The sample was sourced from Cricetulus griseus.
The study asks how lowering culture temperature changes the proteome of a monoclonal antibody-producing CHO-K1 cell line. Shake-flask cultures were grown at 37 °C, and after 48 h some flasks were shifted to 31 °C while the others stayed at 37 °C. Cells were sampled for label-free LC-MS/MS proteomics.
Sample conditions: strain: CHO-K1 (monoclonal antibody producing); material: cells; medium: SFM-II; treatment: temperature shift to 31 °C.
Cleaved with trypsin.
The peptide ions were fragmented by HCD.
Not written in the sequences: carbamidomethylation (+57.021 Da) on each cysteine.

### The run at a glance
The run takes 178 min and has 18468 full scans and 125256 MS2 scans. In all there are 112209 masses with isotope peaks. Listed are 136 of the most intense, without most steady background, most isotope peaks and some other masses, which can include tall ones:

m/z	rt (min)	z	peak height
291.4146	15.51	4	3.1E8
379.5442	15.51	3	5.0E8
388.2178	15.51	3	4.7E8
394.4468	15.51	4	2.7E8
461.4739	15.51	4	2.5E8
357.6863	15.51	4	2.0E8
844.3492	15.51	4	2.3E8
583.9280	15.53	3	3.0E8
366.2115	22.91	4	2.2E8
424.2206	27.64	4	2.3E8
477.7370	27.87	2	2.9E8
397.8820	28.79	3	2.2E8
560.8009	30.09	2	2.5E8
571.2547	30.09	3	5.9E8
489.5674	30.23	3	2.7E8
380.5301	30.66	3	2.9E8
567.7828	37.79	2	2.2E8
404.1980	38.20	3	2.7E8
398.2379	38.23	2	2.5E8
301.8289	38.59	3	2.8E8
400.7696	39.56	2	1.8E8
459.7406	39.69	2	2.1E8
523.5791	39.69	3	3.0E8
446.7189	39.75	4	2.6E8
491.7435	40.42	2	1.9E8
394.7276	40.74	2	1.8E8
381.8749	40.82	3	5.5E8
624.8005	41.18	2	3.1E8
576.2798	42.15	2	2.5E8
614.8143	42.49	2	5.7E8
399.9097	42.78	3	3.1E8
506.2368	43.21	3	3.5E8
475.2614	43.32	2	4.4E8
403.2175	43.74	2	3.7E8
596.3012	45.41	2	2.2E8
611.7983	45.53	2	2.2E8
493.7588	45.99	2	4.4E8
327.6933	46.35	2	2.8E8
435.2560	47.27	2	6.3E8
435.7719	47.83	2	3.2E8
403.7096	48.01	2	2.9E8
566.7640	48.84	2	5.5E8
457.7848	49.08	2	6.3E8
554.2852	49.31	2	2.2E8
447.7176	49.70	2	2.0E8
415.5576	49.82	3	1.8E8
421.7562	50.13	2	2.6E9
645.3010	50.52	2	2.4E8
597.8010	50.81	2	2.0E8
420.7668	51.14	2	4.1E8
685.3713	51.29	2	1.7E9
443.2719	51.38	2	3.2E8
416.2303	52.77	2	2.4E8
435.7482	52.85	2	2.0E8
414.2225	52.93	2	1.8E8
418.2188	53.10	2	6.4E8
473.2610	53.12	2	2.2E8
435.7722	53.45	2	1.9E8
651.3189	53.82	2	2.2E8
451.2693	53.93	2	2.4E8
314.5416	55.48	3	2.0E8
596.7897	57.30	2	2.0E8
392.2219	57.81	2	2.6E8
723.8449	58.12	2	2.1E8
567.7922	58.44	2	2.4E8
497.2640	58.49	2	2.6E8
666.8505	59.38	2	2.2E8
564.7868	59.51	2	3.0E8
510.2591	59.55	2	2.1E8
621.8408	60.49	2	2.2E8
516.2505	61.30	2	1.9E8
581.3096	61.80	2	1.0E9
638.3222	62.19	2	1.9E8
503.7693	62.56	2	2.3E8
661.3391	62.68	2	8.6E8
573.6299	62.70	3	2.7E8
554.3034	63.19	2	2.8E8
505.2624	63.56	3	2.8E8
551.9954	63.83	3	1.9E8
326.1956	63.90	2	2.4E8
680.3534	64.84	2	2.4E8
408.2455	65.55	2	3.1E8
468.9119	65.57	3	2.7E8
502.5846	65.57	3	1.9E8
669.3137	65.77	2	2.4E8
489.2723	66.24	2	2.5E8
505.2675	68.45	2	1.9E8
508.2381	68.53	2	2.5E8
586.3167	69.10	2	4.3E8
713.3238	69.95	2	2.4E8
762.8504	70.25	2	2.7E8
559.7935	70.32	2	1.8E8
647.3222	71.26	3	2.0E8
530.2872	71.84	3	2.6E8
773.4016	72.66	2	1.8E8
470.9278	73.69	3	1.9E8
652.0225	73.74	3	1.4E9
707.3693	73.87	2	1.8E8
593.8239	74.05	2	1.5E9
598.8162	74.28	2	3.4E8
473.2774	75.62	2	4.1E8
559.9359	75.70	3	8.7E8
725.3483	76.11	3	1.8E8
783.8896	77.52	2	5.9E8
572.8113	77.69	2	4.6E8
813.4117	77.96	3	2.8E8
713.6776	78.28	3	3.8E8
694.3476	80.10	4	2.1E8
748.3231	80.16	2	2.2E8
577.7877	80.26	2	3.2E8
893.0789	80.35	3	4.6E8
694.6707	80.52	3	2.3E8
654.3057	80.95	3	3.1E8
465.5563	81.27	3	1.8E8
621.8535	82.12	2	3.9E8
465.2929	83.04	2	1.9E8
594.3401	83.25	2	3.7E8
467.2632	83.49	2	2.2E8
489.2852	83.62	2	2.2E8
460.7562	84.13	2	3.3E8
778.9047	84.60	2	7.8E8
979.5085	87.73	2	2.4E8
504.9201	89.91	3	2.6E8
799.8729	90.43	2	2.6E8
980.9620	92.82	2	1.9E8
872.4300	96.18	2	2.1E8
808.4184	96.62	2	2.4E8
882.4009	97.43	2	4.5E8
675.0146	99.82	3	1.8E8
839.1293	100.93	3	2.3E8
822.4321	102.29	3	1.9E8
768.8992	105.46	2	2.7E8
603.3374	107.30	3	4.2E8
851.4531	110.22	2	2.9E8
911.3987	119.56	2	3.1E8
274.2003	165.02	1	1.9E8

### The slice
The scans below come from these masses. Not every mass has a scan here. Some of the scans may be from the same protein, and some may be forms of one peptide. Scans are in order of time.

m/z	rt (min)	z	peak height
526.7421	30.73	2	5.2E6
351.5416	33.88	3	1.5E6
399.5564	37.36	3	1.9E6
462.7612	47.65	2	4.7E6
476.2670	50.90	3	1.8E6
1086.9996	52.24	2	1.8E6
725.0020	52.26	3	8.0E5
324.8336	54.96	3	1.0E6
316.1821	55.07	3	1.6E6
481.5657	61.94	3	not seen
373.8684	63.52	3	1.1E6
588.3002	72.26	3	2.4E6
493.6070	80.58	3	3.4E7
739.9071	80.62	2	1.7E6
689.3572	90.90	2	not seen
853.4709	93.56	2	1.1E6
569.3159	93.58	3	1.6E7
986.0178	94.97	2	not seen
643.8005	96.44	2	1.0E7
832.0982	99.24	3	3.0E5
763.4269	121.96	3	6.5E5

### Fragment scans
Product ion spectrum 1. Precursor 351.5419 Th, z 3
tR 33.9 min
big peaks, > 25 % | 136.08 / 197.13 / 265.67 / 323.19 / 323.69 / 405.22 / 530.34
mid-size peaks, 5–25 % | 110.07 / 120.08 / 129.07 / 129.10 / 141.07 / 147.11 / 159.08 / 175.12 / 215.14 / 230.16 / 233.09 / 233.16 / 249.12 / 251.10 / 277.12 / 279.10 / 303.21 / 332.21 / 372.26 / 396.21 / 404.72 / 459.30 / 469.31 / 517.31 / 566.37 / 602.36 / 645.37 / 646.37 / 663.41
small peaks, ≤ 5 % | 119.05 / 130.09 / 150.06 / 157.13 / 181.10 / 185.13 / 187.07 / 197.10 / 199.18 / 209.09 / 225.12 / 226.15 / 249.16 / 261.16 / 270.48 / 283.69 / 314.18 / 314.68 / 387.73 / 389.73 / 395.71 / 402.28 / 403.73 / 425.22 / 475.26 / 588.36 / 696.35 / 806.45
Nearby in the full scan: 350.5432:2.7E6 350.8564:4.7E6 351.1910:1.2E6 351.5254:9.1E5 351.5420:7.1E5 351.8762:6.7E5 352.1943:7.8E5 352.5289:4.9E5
Interpreted peaks: y1 (147.11), y3 (372.26), y4 (469.31), y5 (566.37), y5++ (283.69), y6 (663.41), y6++ (332.21), b2 (261.16), y1-H2O (129.10), y1-NH3 (130.09), y7-H2O++ (387.73), a2 (233.16), imm F (120.08)
Candidate: IFEPPPPKK
Reliability: high, 90%
Alternative assignments: none
From: ATP-dependent RNA helicase DHX15 (Dhx15, A0A3L7INC4)
Probably mixed in: ELYDAGVKR, 3+, precursor 350.86. Ions: y1 (175.12), y2 (303.21), y3 (402.28), y4 (459.30), y5 (530.34), y6 (645.37)

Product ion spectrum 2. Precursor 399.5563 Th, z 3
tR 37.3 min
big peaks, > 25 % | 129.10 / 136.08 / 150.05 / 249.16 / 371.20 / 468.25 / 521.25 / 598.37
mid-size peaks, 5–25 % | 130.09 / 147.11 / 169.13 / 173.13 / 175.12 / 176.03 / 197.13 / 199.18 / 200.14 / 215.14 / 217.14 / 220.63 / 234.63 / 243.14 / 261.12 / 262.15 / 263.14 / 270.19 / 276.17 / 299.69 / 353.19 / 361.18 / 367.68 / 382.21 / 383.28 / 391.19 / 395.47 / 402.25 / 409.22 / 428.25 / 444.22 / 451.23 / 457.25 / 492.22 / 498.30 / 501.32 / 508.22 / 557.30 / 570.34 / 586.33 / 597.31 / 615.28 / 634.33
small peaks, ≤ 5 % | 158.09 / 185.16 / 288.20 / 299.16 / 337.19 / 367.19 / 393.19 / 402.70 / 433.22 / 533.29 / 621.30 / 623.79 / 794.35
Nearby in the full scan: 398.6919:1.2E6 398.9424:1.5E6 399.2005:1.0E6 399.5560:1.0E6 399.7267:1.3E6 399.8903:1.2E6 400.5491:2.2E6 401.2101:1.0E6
Interpreted peaks: y1 (175.12), y2 (288.20), y3 (402.25), y4 (501.32), y5 (598.37), y5++ (299.69), b2 (243.14), b3 (371.20), b4 (468.25), b4++ (234.63), y1-NH3 (158.09), y2-H2O (270.19), y9-NH3++ (533.29), b3-H2O (353.19), b4-NH3 (451.23)
Candidate: NKQPMPVNIR
Reliability: very high, 99%
Alternative assignments: none
From: Chromatin target of PRMT1 protein isoform X1 (Chtop, A0A9J7F6E2)

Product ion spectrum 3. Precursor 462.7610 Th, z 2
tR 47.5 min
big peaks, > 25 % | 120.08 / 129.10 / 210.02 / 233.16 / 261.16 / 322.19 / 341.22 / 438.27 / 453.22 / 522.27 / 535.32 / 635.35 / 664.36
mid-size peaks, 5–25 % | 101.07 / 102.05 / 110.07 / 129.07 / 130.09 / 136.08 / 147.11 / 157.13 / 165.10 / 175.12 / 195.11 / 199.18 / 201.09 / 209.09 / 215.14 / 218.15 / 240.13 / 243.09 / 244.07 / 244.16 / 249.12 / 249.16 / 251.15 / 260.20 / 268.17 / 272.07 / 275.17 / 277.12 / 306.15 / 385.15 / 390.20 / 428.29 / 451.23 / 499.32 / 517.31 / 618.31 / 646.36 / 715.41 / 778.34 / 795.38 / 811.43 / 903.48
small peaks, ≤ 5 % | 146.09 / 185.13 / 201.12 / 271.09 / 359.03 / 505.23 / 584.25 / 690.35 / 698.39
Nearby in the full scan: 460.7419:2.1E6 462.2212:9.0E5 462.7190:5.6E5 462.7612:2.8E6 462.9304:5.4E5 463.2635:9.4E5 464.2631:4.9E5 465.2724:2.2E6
Relative to scan 1, the neutral mass is about 128.10 Da lighter. The peaks in common include scan 1's b2 and y1. Shifted by that mass, divided by the ion's charge: that scan's y3 to 244.16 (y2 here), y4 to 341.22 (y3 here), y5 to 438.27 (y4 here), y6 to 535.32 (y5 here), y6++ to 268.17 (y5++ here).
Interpreted peaks: y1 (147.11), y2 (244.16), y3 (341.22), y4 (438.27), y5 (535.32), y5++ (268.17), y6 (664.36), y7 (811.43), b2 (261.16), b3 (390.20), y1-H2O (129.10), y1-NH3 (130.09), y6-H2O (646.36), a2 (233.16), int PP (195.11), int FE-CO (249.12), int FE (277.12), imm E (102.05), imm F (120.08)
Candidate: IFEPPPPK
Reliability: very high, 99%
Alternative assignments: none
From: ATP-dependent RNA helicase DHX15 (Dhx15, A0A3L7INC4)
Probably mixed in: QCLAEFR, 2+, precursor 462.22. Ions: y1 (175.12), y2 (322.19), y3 (451.23), y4 (522.27), y5 (635.35), y6 (795.38)

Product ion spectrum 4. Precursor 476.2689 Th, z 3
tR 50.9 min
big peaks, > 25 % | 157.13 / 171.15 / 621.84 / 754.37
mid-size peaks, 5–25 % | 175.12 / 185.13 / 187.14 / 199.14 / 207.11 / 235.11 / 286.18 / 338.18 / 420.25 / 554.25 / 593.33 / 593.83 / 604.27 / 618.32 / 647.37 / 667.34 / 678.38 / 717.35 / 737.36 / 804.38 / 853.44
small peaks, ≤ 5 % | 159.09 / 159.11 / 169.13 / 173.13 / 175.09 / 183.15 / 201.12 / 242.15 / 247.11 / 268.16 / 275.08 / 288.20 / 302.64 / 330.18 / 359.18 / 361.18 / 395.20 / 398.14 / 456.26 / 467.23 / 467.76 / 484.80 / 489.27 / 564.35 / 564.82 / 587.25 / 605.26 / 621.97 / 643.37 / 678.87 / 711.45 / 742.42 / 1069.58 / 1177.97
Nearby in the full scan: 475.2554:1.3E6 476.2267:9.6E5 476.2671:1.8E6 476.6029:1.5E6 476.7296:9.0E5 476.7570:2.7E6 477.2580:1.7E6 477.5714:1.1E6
Interpreted peaks: y1 (175.12), y2 (288.20), y6 (711.45), y8++ (484.80), y9++ (564.82), y10++ (593.33), y11++ (621.84), y12++ (678.38), b2 (185.13), b3 (242.15), a2 (157.13), y10++ M+1 (593.83)
Candidate: ALGGCTRPNVILR
Reliability: very high, 99%
Alternative assignments: none
From: tRNA (34-2'-O)-methyltransferase regulator WDR6 (Wdr6, A0A8C2MPW1)
Probably mixed in: VVSLSEYR, 2+, precursor 476.76. Ions: b2 (199.14), b3 (286.18), y2 (338.18), y3 (467.23), y4 (554.25), y5 (667.34), y6 (754.37), y7 (853.44)

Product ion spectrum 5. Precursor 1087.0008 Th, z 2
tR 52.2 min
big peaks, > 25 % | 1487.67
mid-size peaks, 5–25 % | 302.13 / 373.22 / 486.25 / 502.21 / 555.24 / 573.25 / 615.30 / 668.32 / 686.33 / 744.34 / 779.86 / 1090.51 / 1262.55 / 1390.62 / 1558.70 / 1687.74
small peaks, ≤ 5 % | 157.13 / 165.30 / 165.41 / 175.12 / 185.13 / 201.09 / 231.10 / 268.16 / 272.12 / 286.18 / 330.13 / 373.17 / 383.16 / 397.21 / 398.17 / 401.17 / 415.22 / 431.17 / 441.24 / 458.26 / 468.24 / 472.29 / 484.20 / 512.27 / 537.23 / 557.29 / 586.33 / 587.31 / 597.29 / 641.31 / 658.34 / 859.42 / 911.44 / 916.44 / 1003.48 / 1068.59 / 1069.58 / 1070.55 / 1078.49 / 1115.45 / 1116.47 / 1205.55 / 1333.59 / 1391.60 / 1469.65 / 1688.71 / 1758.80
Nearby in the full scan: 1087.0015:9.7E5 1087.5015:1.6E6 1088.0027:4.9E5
Interpreted peaks: y1 (175.12), y3 (373.22), y4 (472.29), y5 (586.33), y8 (859.42), y9 (916.44), y10 (1003.48), y11 (1090.51), y12 (1205.55), y13 (1262.55), y14 (1333.59), y15 (1390.62), y16 (1487.67), y16++ (744.34), y17 (1558.70), y17++ (779.86), y18 (1687.74), y19 (1758.80), b2 (185.13), b3 (286.18), b4 (415.22), b5 (486.25), b6 (615.30), b7 (686.33), b10 (911.44), y16-H2O (1469.65), b3-H2O (268.16), b4-H2O (397.21), b5-H2O (468.24), b6-H2O (597.29), b7-H2O (668.32), a2 (157.13), a5 (458.26), a6 (587.31), a7 (658.34), precursor-NH3++ (1078.49), int EA (201.09), int TE (231.10), int AEA (272.12), int TEA (302.13), int EAE (330.13), int PGAGD (398.17), int EAEA (401.17), int TEAE (431.17)
Candidate: AITEAEAPGAGDSSGGSENVPTR
Reliability: very high, 99%
Alternative assignments: none
From: tRNA (34-2'-O)-methyltransferase regulator WDR6 (Wdr6, A0A8C2MPW1)

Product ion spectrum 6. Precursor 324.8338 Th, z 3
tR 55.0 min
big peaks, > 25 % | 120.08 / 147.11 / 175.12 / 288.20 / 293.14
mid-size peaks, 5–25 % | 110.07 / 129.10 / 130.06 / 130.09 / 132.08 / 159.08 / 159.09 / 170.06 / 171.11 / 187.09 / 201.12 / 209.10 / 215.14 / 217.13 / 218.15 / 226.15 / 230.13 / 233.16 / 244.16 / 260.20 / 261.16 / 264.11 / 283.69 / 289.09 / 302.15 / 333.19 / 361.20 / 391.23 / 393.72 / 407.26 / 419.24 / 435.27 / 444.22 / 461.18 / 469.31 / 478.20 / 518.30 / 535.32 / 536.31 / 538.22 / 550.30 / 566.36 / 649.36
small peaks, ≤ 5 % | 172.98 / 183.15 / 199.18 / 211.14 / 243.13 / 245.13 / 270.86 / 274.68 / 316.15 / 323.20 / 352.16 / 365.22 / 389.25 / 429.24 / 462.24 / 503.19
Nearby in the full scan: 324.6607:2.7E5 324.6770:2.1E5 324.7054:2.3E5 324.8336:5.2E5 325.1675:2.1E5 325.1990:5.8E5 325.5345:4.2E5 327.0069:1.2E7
Interpreted peaks: y1 (175.12), y2 (288.20), y3 (435.27), y4 (550.30), y5 (649.36), y6++ (393.72), y7++ (429.24), b5 (538.22), a2 (159.08), int HVD (352.16), imm H (110.07), imm F (120.08)
Candidate: DAHVDFLR
Reliability: very high, 99%
Alternative assignments: none
From: Integrator complex subunit 13 (Ints13, A0A8C2MF10)

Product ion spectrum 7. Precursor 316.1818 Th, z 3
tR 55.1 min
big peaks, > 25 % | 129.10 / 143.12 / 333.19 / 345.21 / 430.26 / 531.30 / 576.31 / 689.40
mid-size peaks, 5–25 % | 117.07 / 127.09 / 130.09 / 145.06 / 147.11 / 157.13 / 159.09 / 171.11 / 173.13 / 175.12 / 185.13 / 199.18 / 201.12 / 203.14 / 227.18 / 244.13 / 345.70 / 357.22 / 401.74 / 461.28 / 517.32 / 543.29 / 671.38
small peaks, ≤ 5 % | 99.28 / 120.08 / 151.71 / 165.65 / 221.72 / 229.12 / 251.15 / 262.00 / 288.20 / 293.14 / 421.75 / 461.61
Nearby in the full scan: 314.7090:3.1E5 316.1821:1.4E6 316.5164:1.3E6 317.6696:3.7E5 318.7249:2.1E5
Interpreted peaks: y1 (147.11), y2 (333.19), y3 (461.28), y4 (576.31), y5 (689.40), y6++ (401.74), y7++ (430.26), b2 (145.06), y1-H2O (129.10), y1-NH3 (130.09), y5-H2O (671.38), y7-NH3++ (421.75), a2 (117.07), int GL-CO (143.12), int GL (171.11), int DK (244.13), int LDK (357.22), int LDKW (543.29), imm W (159.09)
Candidate: SGLLDKWK
Reliability: very high, 99%
Alternative assignments: none
From: Signal peptidase complex subunit 2 (I79_025033, G3IM98)

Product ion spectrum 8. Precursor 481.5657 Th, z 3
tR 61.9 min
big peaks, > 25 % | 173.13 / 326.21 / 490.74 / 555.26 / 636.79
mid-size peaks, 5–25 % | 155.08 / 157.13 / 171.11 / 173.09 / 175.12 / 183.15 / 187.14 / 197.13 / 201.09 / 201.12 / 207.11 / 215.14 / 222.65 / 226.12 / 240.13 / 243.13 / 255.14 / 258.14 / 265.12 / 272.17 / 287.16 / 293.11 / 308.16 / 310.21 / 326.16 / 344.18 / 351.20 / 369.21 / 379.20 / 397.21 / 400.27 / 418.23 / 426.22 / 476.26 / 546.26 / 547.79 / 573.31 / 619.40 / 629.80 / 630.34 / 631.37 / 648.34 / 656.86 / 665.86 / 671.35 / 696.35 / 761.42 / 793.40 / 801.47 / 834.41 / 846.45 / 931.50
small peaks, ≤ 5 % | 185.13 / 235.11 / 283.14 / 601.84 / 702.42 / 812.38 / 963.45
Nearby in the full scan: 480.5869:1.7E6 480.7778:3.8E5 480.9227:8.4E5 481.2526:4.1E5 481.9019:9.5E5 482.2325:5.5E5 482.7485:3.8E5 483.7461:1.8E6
Interpreted peaks: y1 (175.12), y3++ (222.65), y6++ (426.22), y7++ (490.74), y8++ (555.26), y9++ (636.79), b2 (171.11), y5-NH3 (671.35), y6-NH3 (834.41), y7-NH3 (963.45), y8-H2O++ (546.26)
Candidate: GIYEEYEDIRR
Reliability: very high, 99%
Alternative assignments: none
From: Tyrosine-protein phosphatase non-receptor type 9 (Ptpn9, A0A9J7FZS5)

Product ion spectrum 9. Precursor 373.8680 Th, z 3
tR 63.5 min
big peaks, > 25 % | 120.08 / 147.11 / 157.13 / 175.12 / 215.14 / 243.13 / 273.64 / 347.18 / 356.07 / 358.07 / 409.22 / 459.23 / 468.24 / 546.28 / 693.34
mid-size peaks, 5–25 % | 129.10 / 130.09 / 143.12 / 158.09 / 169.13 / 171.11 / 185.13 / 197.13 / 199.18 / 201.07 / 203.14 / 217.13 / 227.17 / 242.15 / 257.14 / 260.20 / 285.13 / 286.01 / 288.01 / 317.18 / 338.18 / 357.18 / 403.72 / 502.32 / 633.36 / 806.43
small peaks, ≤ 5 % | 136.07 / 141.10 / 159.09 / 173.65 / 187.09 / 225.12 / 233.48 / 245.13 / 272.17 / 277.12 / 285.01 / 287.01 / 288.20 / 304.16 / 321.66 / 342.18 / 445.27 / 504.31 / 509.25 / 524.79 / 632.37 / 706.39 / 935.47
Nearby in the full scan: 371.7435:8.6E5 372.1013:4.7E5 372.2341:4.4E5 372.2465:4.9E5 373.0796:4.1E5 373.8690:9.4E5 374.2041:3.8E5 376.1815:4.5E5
Interpreted peaks: y1 (175.12), y2 (338.18), y3 (409.22), y4 (546.28), y4++ (273.64), y5 (693.34), y5++ (347.18), y6 (806.43), y6++ (403.72), y7 (935.47), y7++ (468.24), y8++ (524.79), b2 (185.13), y1-NH3 (158.09), y7-H2O++ (459.23), a2 (157.13), int IE-CO (215.14), int IE-H2O (225.12), int IE (243.13), int FH-CO (257.14), int FH (285.13), imm F (120.08), imm Y (136.07)
Candidate: AIELFHAYR
Reliability: very high, 99%
Alternative assignments: none
From: Tyrosine-protein phosphatase non-receptor type 9 (Ptpn9, A0A9J7FZS5)

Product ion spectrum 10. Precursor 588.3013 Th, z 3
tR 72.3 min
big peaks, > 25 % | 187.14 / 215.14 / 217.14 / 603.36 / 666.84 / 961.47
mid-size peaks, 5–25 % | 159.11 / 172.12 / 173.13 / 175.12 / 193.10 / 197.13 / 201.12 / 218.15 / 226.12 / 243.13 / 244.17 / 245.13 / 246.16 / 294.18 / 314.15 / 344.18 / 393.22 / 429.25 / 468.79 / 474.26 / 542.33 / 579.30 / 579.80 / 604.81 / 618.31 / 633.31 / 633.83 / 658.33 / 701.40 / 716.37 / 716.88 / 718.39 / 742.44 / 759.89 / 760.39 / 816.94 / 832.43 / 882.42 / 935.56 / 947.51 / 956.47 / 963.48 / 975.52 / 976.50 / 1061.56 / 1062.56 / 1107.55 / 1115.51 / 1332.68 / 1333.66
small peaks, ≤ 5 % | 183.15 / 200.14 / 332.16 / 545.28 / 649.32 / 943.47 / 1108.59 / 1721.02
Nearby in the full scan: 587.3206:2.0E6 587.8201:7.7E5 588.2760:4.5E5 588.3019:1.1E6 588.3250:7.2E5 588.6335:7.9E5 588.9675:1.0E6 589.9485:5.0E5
Interpreted peaks: y2 (218.15), y6 (701.40), y8++ (474.26), y9 (1107.55), y10++ (618.31), y11 (1332.68), y11++ (666.84), y12++ (716.37), y13++ (759.89), b2 (245.13), b3 (332.16), b11++ (658.33), y2-H2O (200.14), y2-NH3 (201.12), y9-H2O++ (545.28), b3-H2O (314.15), b11-H2O++ (649.32), a2 (217.14), y13++ M+1 (760.39)
Candidate: MLSVPQCFVRPTEAK
Reliability: very high, 99%
Alternative assignments: none
From: ATP-dependent RNA helicase DHX15 (Dhx15, A0A3L7INC4)

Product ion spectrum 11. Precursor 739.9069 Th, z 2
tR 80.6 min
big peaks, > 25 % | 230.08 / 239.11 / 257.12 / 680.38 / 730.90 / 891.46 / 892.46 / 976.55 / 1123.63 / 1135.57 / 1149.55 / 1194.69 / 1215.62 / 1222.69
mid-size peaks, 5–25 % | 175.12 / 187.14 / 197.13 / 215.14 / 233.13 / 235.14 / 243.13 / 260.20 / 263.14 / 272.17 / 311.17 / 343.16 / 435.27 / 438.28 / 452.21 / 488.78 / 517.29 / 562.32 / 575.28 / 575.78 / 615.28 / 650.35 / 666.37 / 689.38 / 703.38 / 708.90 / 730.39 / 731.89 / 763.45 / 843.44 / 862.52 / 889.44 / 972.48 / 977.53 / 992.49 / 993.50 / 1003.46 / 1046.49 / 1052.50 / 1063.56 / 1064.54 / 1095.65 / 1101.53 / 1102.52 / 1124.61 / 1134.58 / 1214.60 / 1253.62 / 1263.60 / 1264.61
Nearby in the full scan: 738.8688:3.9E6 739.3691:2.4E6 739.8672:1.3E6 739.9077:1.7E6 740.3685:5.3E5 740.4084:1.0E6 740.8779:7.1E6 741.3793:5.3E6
Interpreted peaks: y2 (257.12), b4 (438.28), b7 (763.45), b8 (862.52), b9 (976.55), b9++ (488.78), b10 (1123.63), b10++ (562.32), b11 (1222.69), b12++ (680.38), y2-H2O (239.11), a11 (1194.69), precursor-H2O++ (730.90)
Candidate: APIRPDIVNFVHT
Reliability: very high, 99%
Alternative assignments: none
From: Large ribosomal subunit protein uL4 (Rpl4, A0A9J7FZF7)

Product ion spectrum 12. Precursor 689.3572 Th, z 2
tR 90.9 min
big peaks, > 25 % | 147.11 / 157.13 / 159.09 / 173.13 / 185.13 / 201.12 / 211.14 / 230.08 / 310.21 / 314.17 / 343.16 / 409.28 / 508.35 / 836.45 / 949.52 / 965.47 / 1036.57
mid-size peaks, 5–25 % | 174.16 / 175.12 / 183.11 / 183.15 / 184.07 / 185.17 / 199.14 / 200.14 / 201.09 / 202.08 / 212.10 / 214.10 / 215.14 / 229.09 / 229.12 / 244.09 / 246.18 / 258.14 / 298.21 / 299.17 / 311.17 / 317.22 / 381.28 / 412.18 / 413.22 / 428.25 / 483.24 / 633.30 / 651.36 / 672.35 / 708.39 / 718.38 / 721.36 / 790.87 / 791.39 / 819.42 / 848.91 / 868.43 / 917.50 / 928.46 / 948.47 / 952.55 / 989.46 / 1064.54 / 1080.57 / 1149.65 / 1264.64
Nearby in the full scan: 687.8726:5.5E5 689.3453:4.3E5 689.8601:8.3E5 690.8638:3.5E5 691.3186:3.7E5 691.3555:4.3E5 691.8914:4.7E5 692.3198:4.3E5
Interpreted peaks: y1 (147.11), y6 (721.36), y7 (868.43), y8 (965.47), y8++ (483.24), y9 (1064.54), b2 (185.13), b3 (314.17), a2 (157.13)
Candidate: IAEVPFSMENLK
Reliability: high, 95%
Alternative assignments: none
From: PMS1 homolog 1, mismatch repair system component (LOC100751321, A0A8C2M4B1)

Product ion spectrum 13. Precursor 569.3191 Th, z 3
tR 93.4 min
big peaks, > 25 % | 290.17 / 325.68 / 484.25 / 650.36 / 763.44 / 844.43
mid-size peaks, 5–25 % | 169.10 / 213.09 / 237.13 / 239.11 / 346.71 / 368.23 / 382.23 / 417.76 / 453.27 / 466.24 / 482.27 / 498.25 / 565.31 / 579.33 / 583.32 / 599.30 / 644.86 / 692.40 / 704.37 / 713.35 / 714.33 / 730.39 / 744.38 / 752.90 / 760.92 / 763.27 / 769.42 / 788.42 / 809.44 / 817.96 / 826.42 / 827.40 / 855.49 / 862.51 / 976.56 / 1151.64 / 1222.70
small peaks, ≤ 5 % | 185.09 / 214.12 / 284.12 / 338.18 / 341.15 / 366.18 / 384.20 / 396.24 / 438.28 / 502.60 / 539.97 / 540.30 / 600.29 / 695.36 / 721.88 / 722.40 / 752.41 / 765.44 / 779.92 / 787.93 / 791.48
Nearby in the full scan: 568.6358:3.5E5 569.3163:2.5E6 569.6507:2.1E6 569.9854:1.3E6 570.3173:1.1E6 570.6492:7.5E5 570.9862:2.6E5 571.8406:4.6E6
Compared with scan 11, the neutral mass is about 227.14 Da heavier. The peaks in common include that scan's b4, b7, b8, b9 and b11. Moved by the same mass: scan 11's y2 to 484.25 (y4 here).
Interpreted peaks: y4 (484.25), y5 (583.32), y6 (730.39), y7 (844.43), y13++ (769.42), y14++ (817.96), b2 (169.10), b4 (438.28), b6 (650.36), b6++ (325.68), b7 (763.44), b7++ (382.23), b8 (862.51), b9 (976.56), b11 (1222.70), b14++ (787.93), y4-H2O (466.24), y5-H2O (565.31), y6-NH3 (713.35), y7-H2O (826.42), y7-NH3 (827.40), y12-NH3++ (704.37), y13-NH3++ (760.92), y14-NH3++ (809.44), b13-NH3++ (722.40), int PD-CO (185.09), int PD (213.09), int VN (214.12), int VH (237.13), int HT (239.11), int FVH (384.20), int IRPD (482.27), int NFVH (498.25), int PIRPD (579.33), int PIRPDI (692.40)
Candidate: APIRPDIVNFVHTNL
Reliability: very high, 99%
Alternative assignments: none
From: Large ribosomal subunit protein uL4 (Rpl4, A0A9J7FZF7)

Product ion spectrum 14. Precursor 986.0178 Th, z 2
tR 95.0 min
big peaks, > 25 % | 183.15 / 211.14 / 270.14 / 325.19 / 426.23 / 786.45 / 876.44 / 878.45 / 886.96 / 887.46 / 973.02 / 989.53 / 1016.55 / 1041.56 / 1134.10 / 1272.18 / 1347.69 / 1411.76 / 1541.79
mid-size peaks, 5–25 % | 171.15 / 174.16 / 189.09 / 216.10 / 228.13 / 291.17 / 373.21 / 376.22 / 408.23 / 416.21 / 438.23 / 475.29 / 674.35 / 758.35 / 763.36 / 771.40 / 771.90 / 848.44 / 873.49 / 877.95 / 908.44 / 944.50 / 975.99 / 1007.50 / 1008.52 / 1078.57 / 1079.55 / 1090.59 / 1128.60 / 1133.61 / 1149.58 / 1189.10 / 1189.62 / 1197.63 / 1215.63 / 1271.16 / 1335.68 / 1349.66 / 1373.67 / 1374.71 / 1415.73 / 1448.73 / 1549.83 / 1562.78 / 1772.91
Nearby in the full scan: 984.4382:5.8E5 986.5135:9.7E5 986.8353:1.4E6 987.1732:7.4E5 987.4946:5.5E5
Interpreted peaks: y3 (291.17), y4 (438.23), y8 (908.44), y9 (1007.50), y10 (1078.57), y11 (1149.58), y13 (1347.69), y13++ (674.35), y14 (1448.73), y15 (1562.78), y17 (1772.91), y17++ (886.96), y17-H2O++ (877.95), y17-NH3++ (878.45), a2 (171.15), int PTA (270.14), int PIN (325.19), int PINT (426.23), y17++ M+1 (887.46)
Candidate: VVPINTPTAAVDQNLFSGK
Reliability: high, 90%
Alternative assignments: none
From: tRNA (34-2'-O)-methyltransferase regulator WDR6 (Wdr6, A0A8C2MPW1)

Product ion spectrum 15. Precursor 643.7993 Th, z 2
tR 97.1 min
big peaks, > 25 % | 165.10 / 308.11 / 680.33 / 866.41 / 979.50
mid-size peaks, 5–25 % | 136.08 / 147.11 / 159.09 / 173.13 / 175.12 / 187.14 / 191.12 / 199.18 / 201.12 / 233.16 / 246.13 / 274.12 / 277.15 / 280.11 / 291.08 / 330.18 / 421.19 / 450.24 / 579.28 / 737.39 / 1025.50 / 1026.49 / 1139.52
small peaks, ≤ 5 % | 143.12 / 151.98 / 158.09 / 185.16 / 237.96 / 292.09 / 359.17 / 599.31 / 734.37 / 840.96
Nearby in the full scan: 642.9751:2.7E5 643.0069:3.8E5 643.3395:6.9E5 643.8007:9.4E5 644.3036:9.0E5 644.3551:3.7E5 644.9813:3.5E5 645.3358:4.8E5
Interpreted peaks: y1 (175.12), y4 (450.24), y5 (579.28), y6 (680.33), y7 (866.41), y8 (979.50), y9 (1139.52), b2 (308.11), b3 (421.19), y1-NH3 (158.09), a2 (280.11), int CI-CO (246.13), int CI (274.12), imm W (159.09)
Candidate: FCIWTEGAFR
Reliability: very high, 99%
Alternative assignments: none
From: Large ribosomal subunit protein uL4 (Rpl4, A0A9J7FZF7)

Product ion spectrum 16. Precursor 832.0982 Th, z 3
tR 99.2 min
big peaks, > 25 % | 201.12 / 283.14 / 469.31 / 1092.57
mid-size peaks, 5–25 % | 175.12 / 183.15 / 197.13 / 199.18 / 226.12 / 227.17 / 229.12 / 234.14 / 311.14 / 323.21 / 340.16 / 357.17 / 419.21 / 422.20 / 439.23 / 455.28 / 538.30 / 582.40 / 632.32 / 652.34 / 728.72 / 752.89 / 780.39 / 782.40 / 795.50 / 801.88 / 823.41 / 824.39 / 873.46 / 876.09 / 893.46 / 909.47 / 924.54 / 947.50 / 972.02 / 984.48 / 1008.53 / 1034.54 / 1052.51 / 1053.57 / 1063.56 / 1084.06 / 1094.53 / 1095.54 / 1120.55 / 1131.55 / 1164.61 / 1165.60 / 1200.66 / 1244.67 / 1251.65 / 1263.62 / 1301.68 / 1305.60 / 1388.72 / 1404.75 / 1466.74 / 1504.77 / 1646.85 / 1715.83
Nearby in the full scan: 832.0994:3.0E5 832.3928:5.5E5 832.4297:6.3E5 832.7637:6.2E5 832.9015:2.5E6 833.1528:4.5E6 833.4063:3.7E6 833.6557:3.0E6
Interpreted peaks: y4 (469.31), y5 (582.40), y7 (795.50), y8 (924.54), y9 (1053.57), y10 (1200.66), y12 (1404.75), y14 (1646.85), y15++ (873.46), y18++ (1008.53), y20++ (1092.57), y20+++ (728.72), b2 (311.14), y20-NH3++ (1084.06), a2 (283.14), int PAG (226.12), int PPK (323.21), int PAGN (340.16), int PAGNV (439.23), int PAGNVV (538.30)
Candidate: YFPAGNVVNQGFFEENVLPPKK
Reliability: very high, 99%
Alternative assignments: none
From: Golgi-associated plant pathogenesis-related protein 1 (H671_2g7362, A0A061IBY9)

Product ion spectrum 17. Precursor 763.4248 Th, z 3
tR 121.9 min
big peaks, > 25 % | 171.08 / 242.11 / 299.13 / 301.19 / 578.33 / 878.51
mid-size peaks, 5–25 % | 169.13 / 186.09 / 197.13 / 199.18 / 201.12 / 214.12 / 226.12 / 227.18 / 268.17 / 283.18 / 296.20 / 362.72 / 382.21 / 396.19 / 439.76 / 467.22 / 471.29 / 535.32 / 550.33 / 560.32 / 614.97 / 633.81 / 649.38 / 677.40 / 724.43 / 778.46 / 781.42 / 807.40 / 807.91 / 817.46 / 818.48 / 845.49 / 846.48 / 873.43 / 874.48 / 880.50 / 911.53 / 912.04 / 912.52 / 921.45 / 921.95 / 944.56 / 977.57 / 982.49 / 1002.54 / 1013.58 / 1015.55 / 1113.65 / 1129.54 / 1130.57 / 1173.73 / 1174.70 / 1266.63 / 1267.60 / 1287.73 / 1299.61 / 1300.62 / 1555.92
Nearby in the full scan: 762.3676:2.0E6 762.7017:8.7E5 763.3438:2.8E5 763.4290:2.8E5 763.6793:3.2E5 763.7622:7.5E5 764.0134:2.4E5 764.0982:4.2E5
Interpreted peaks: y3 (301.19), y5 (471.29), y8 (724.43), y8++ (362.72), y10 (878.51), y10++ (439.76), y11 (977.57), y15 (1287.73), y21++ (911.53), b2 (171.08), b3 (242.11), b4 (299.13), b5 (396.19), b6 (467.22), y3-H2O (283.18), a3 (214.12), int PV-CO (169.13), int GAG (186.09), int PV (197.13), int AGP (226.12), int PGL (268.17), int PVV (296.20), int PVAGG (382.21), int PGLPVA (535.32)
Candidate: [Acetyl]-AGAGPAPGLPVAGGPVVPGPGVGLPGK
Reliability: high, 90%
Alternative assignments: none
From: RNA-binding protein 42 (A0A8C2MHS8)

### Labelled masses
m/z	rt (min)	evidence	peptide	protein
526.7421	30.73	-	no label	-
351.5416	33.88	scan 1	IFEPPPPKK	Dhx15
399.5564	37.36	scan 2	NKQPMPVNIR	Chtop
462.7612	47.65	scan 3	IFEPPPPK	Dhx15
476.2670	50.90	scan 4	ALGGCTRPNVILR	Wdr6
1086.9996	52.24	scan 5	AITEAEAPGAGDSSGGSENVPTR	Wdr6
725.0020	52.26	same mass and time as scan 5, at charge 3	AITEAEAPGAGDSSGGSENVPTR	Wdr6
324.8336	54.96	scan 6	DAHVDFLR	Ints13
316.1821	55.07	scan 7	SGLLDKWK	Signal peptidase complex subunit 2 (G3IM98)
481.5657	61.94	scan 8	GIYEEYEDIRR	Ptpn9
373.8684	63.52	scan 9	AIELFHAYR	Ptpn9
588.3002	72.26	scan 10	MLSVPQCFVRPTEAK	Dhx15
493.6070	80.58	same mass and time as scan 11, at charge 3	APIRPDIVNFVHT	Rpl4
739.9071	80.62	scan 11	APIRPDIVNFVHT	Rpl4
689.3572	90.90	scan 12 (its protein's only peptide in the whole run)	IAEVPFSMENLK	PMS1 homolog 1, mismatch repair system component (A0A8C2M4B1) (rests on one peptide)
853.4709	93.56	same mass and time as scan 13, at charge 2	APIRPDIVNFVHTNL	Rpl4
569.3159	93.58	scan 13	APIRPDIVNFVHTNL	Rpl4
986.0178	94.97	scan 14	VVPINTPTAAVDQNLFSGK	Wdr6
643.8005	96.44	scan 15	FCIWTEGAFR	Rpl4
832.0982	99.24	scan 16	YFPAGNVVNQGFFEENVLPPKK	Golgi-associated plant pathogenesis-related protein 1 (A0A061IBY9)
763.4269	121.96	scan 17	[Acetyl]-AGAGPAPGLPVAGGPVVPGPGVGLPGK	RNA-binding protein 42 (A0A8C2MHS8)

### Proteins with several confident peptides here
- Scans 1, 3 and 10: 3 peptides of ATP-dependent RNA helicase DHX15 (Dhx15, A0A3L7INC4). These scans cover residues 400-408 and 593-607 of its 795 residues.
- Scans 4, 5 and 14: 3 peptides of tRNA (34-2'-O)-methyltransferase regulator WDR6 (Wdr6, A0A8C2MPW1). These scans cover residues 419-437, 534-556 and 684-696 of its 1123 residues.
- Scans 8 and 9: 2 peptides of Tyrosine-protein phosphatase non-receptor type 9 (Ptpn9, A0A9J7FZS5). These scans cover residues 69-77 and 310-320 of its 601 residues.
- Scans 11, 13 and 15: 3 peptides of Large ribosomal subunit protein uL4 (Rpl4, A0A9J7FZF7). These scans cover residues 30-44 and 249-258 of its 423 residues.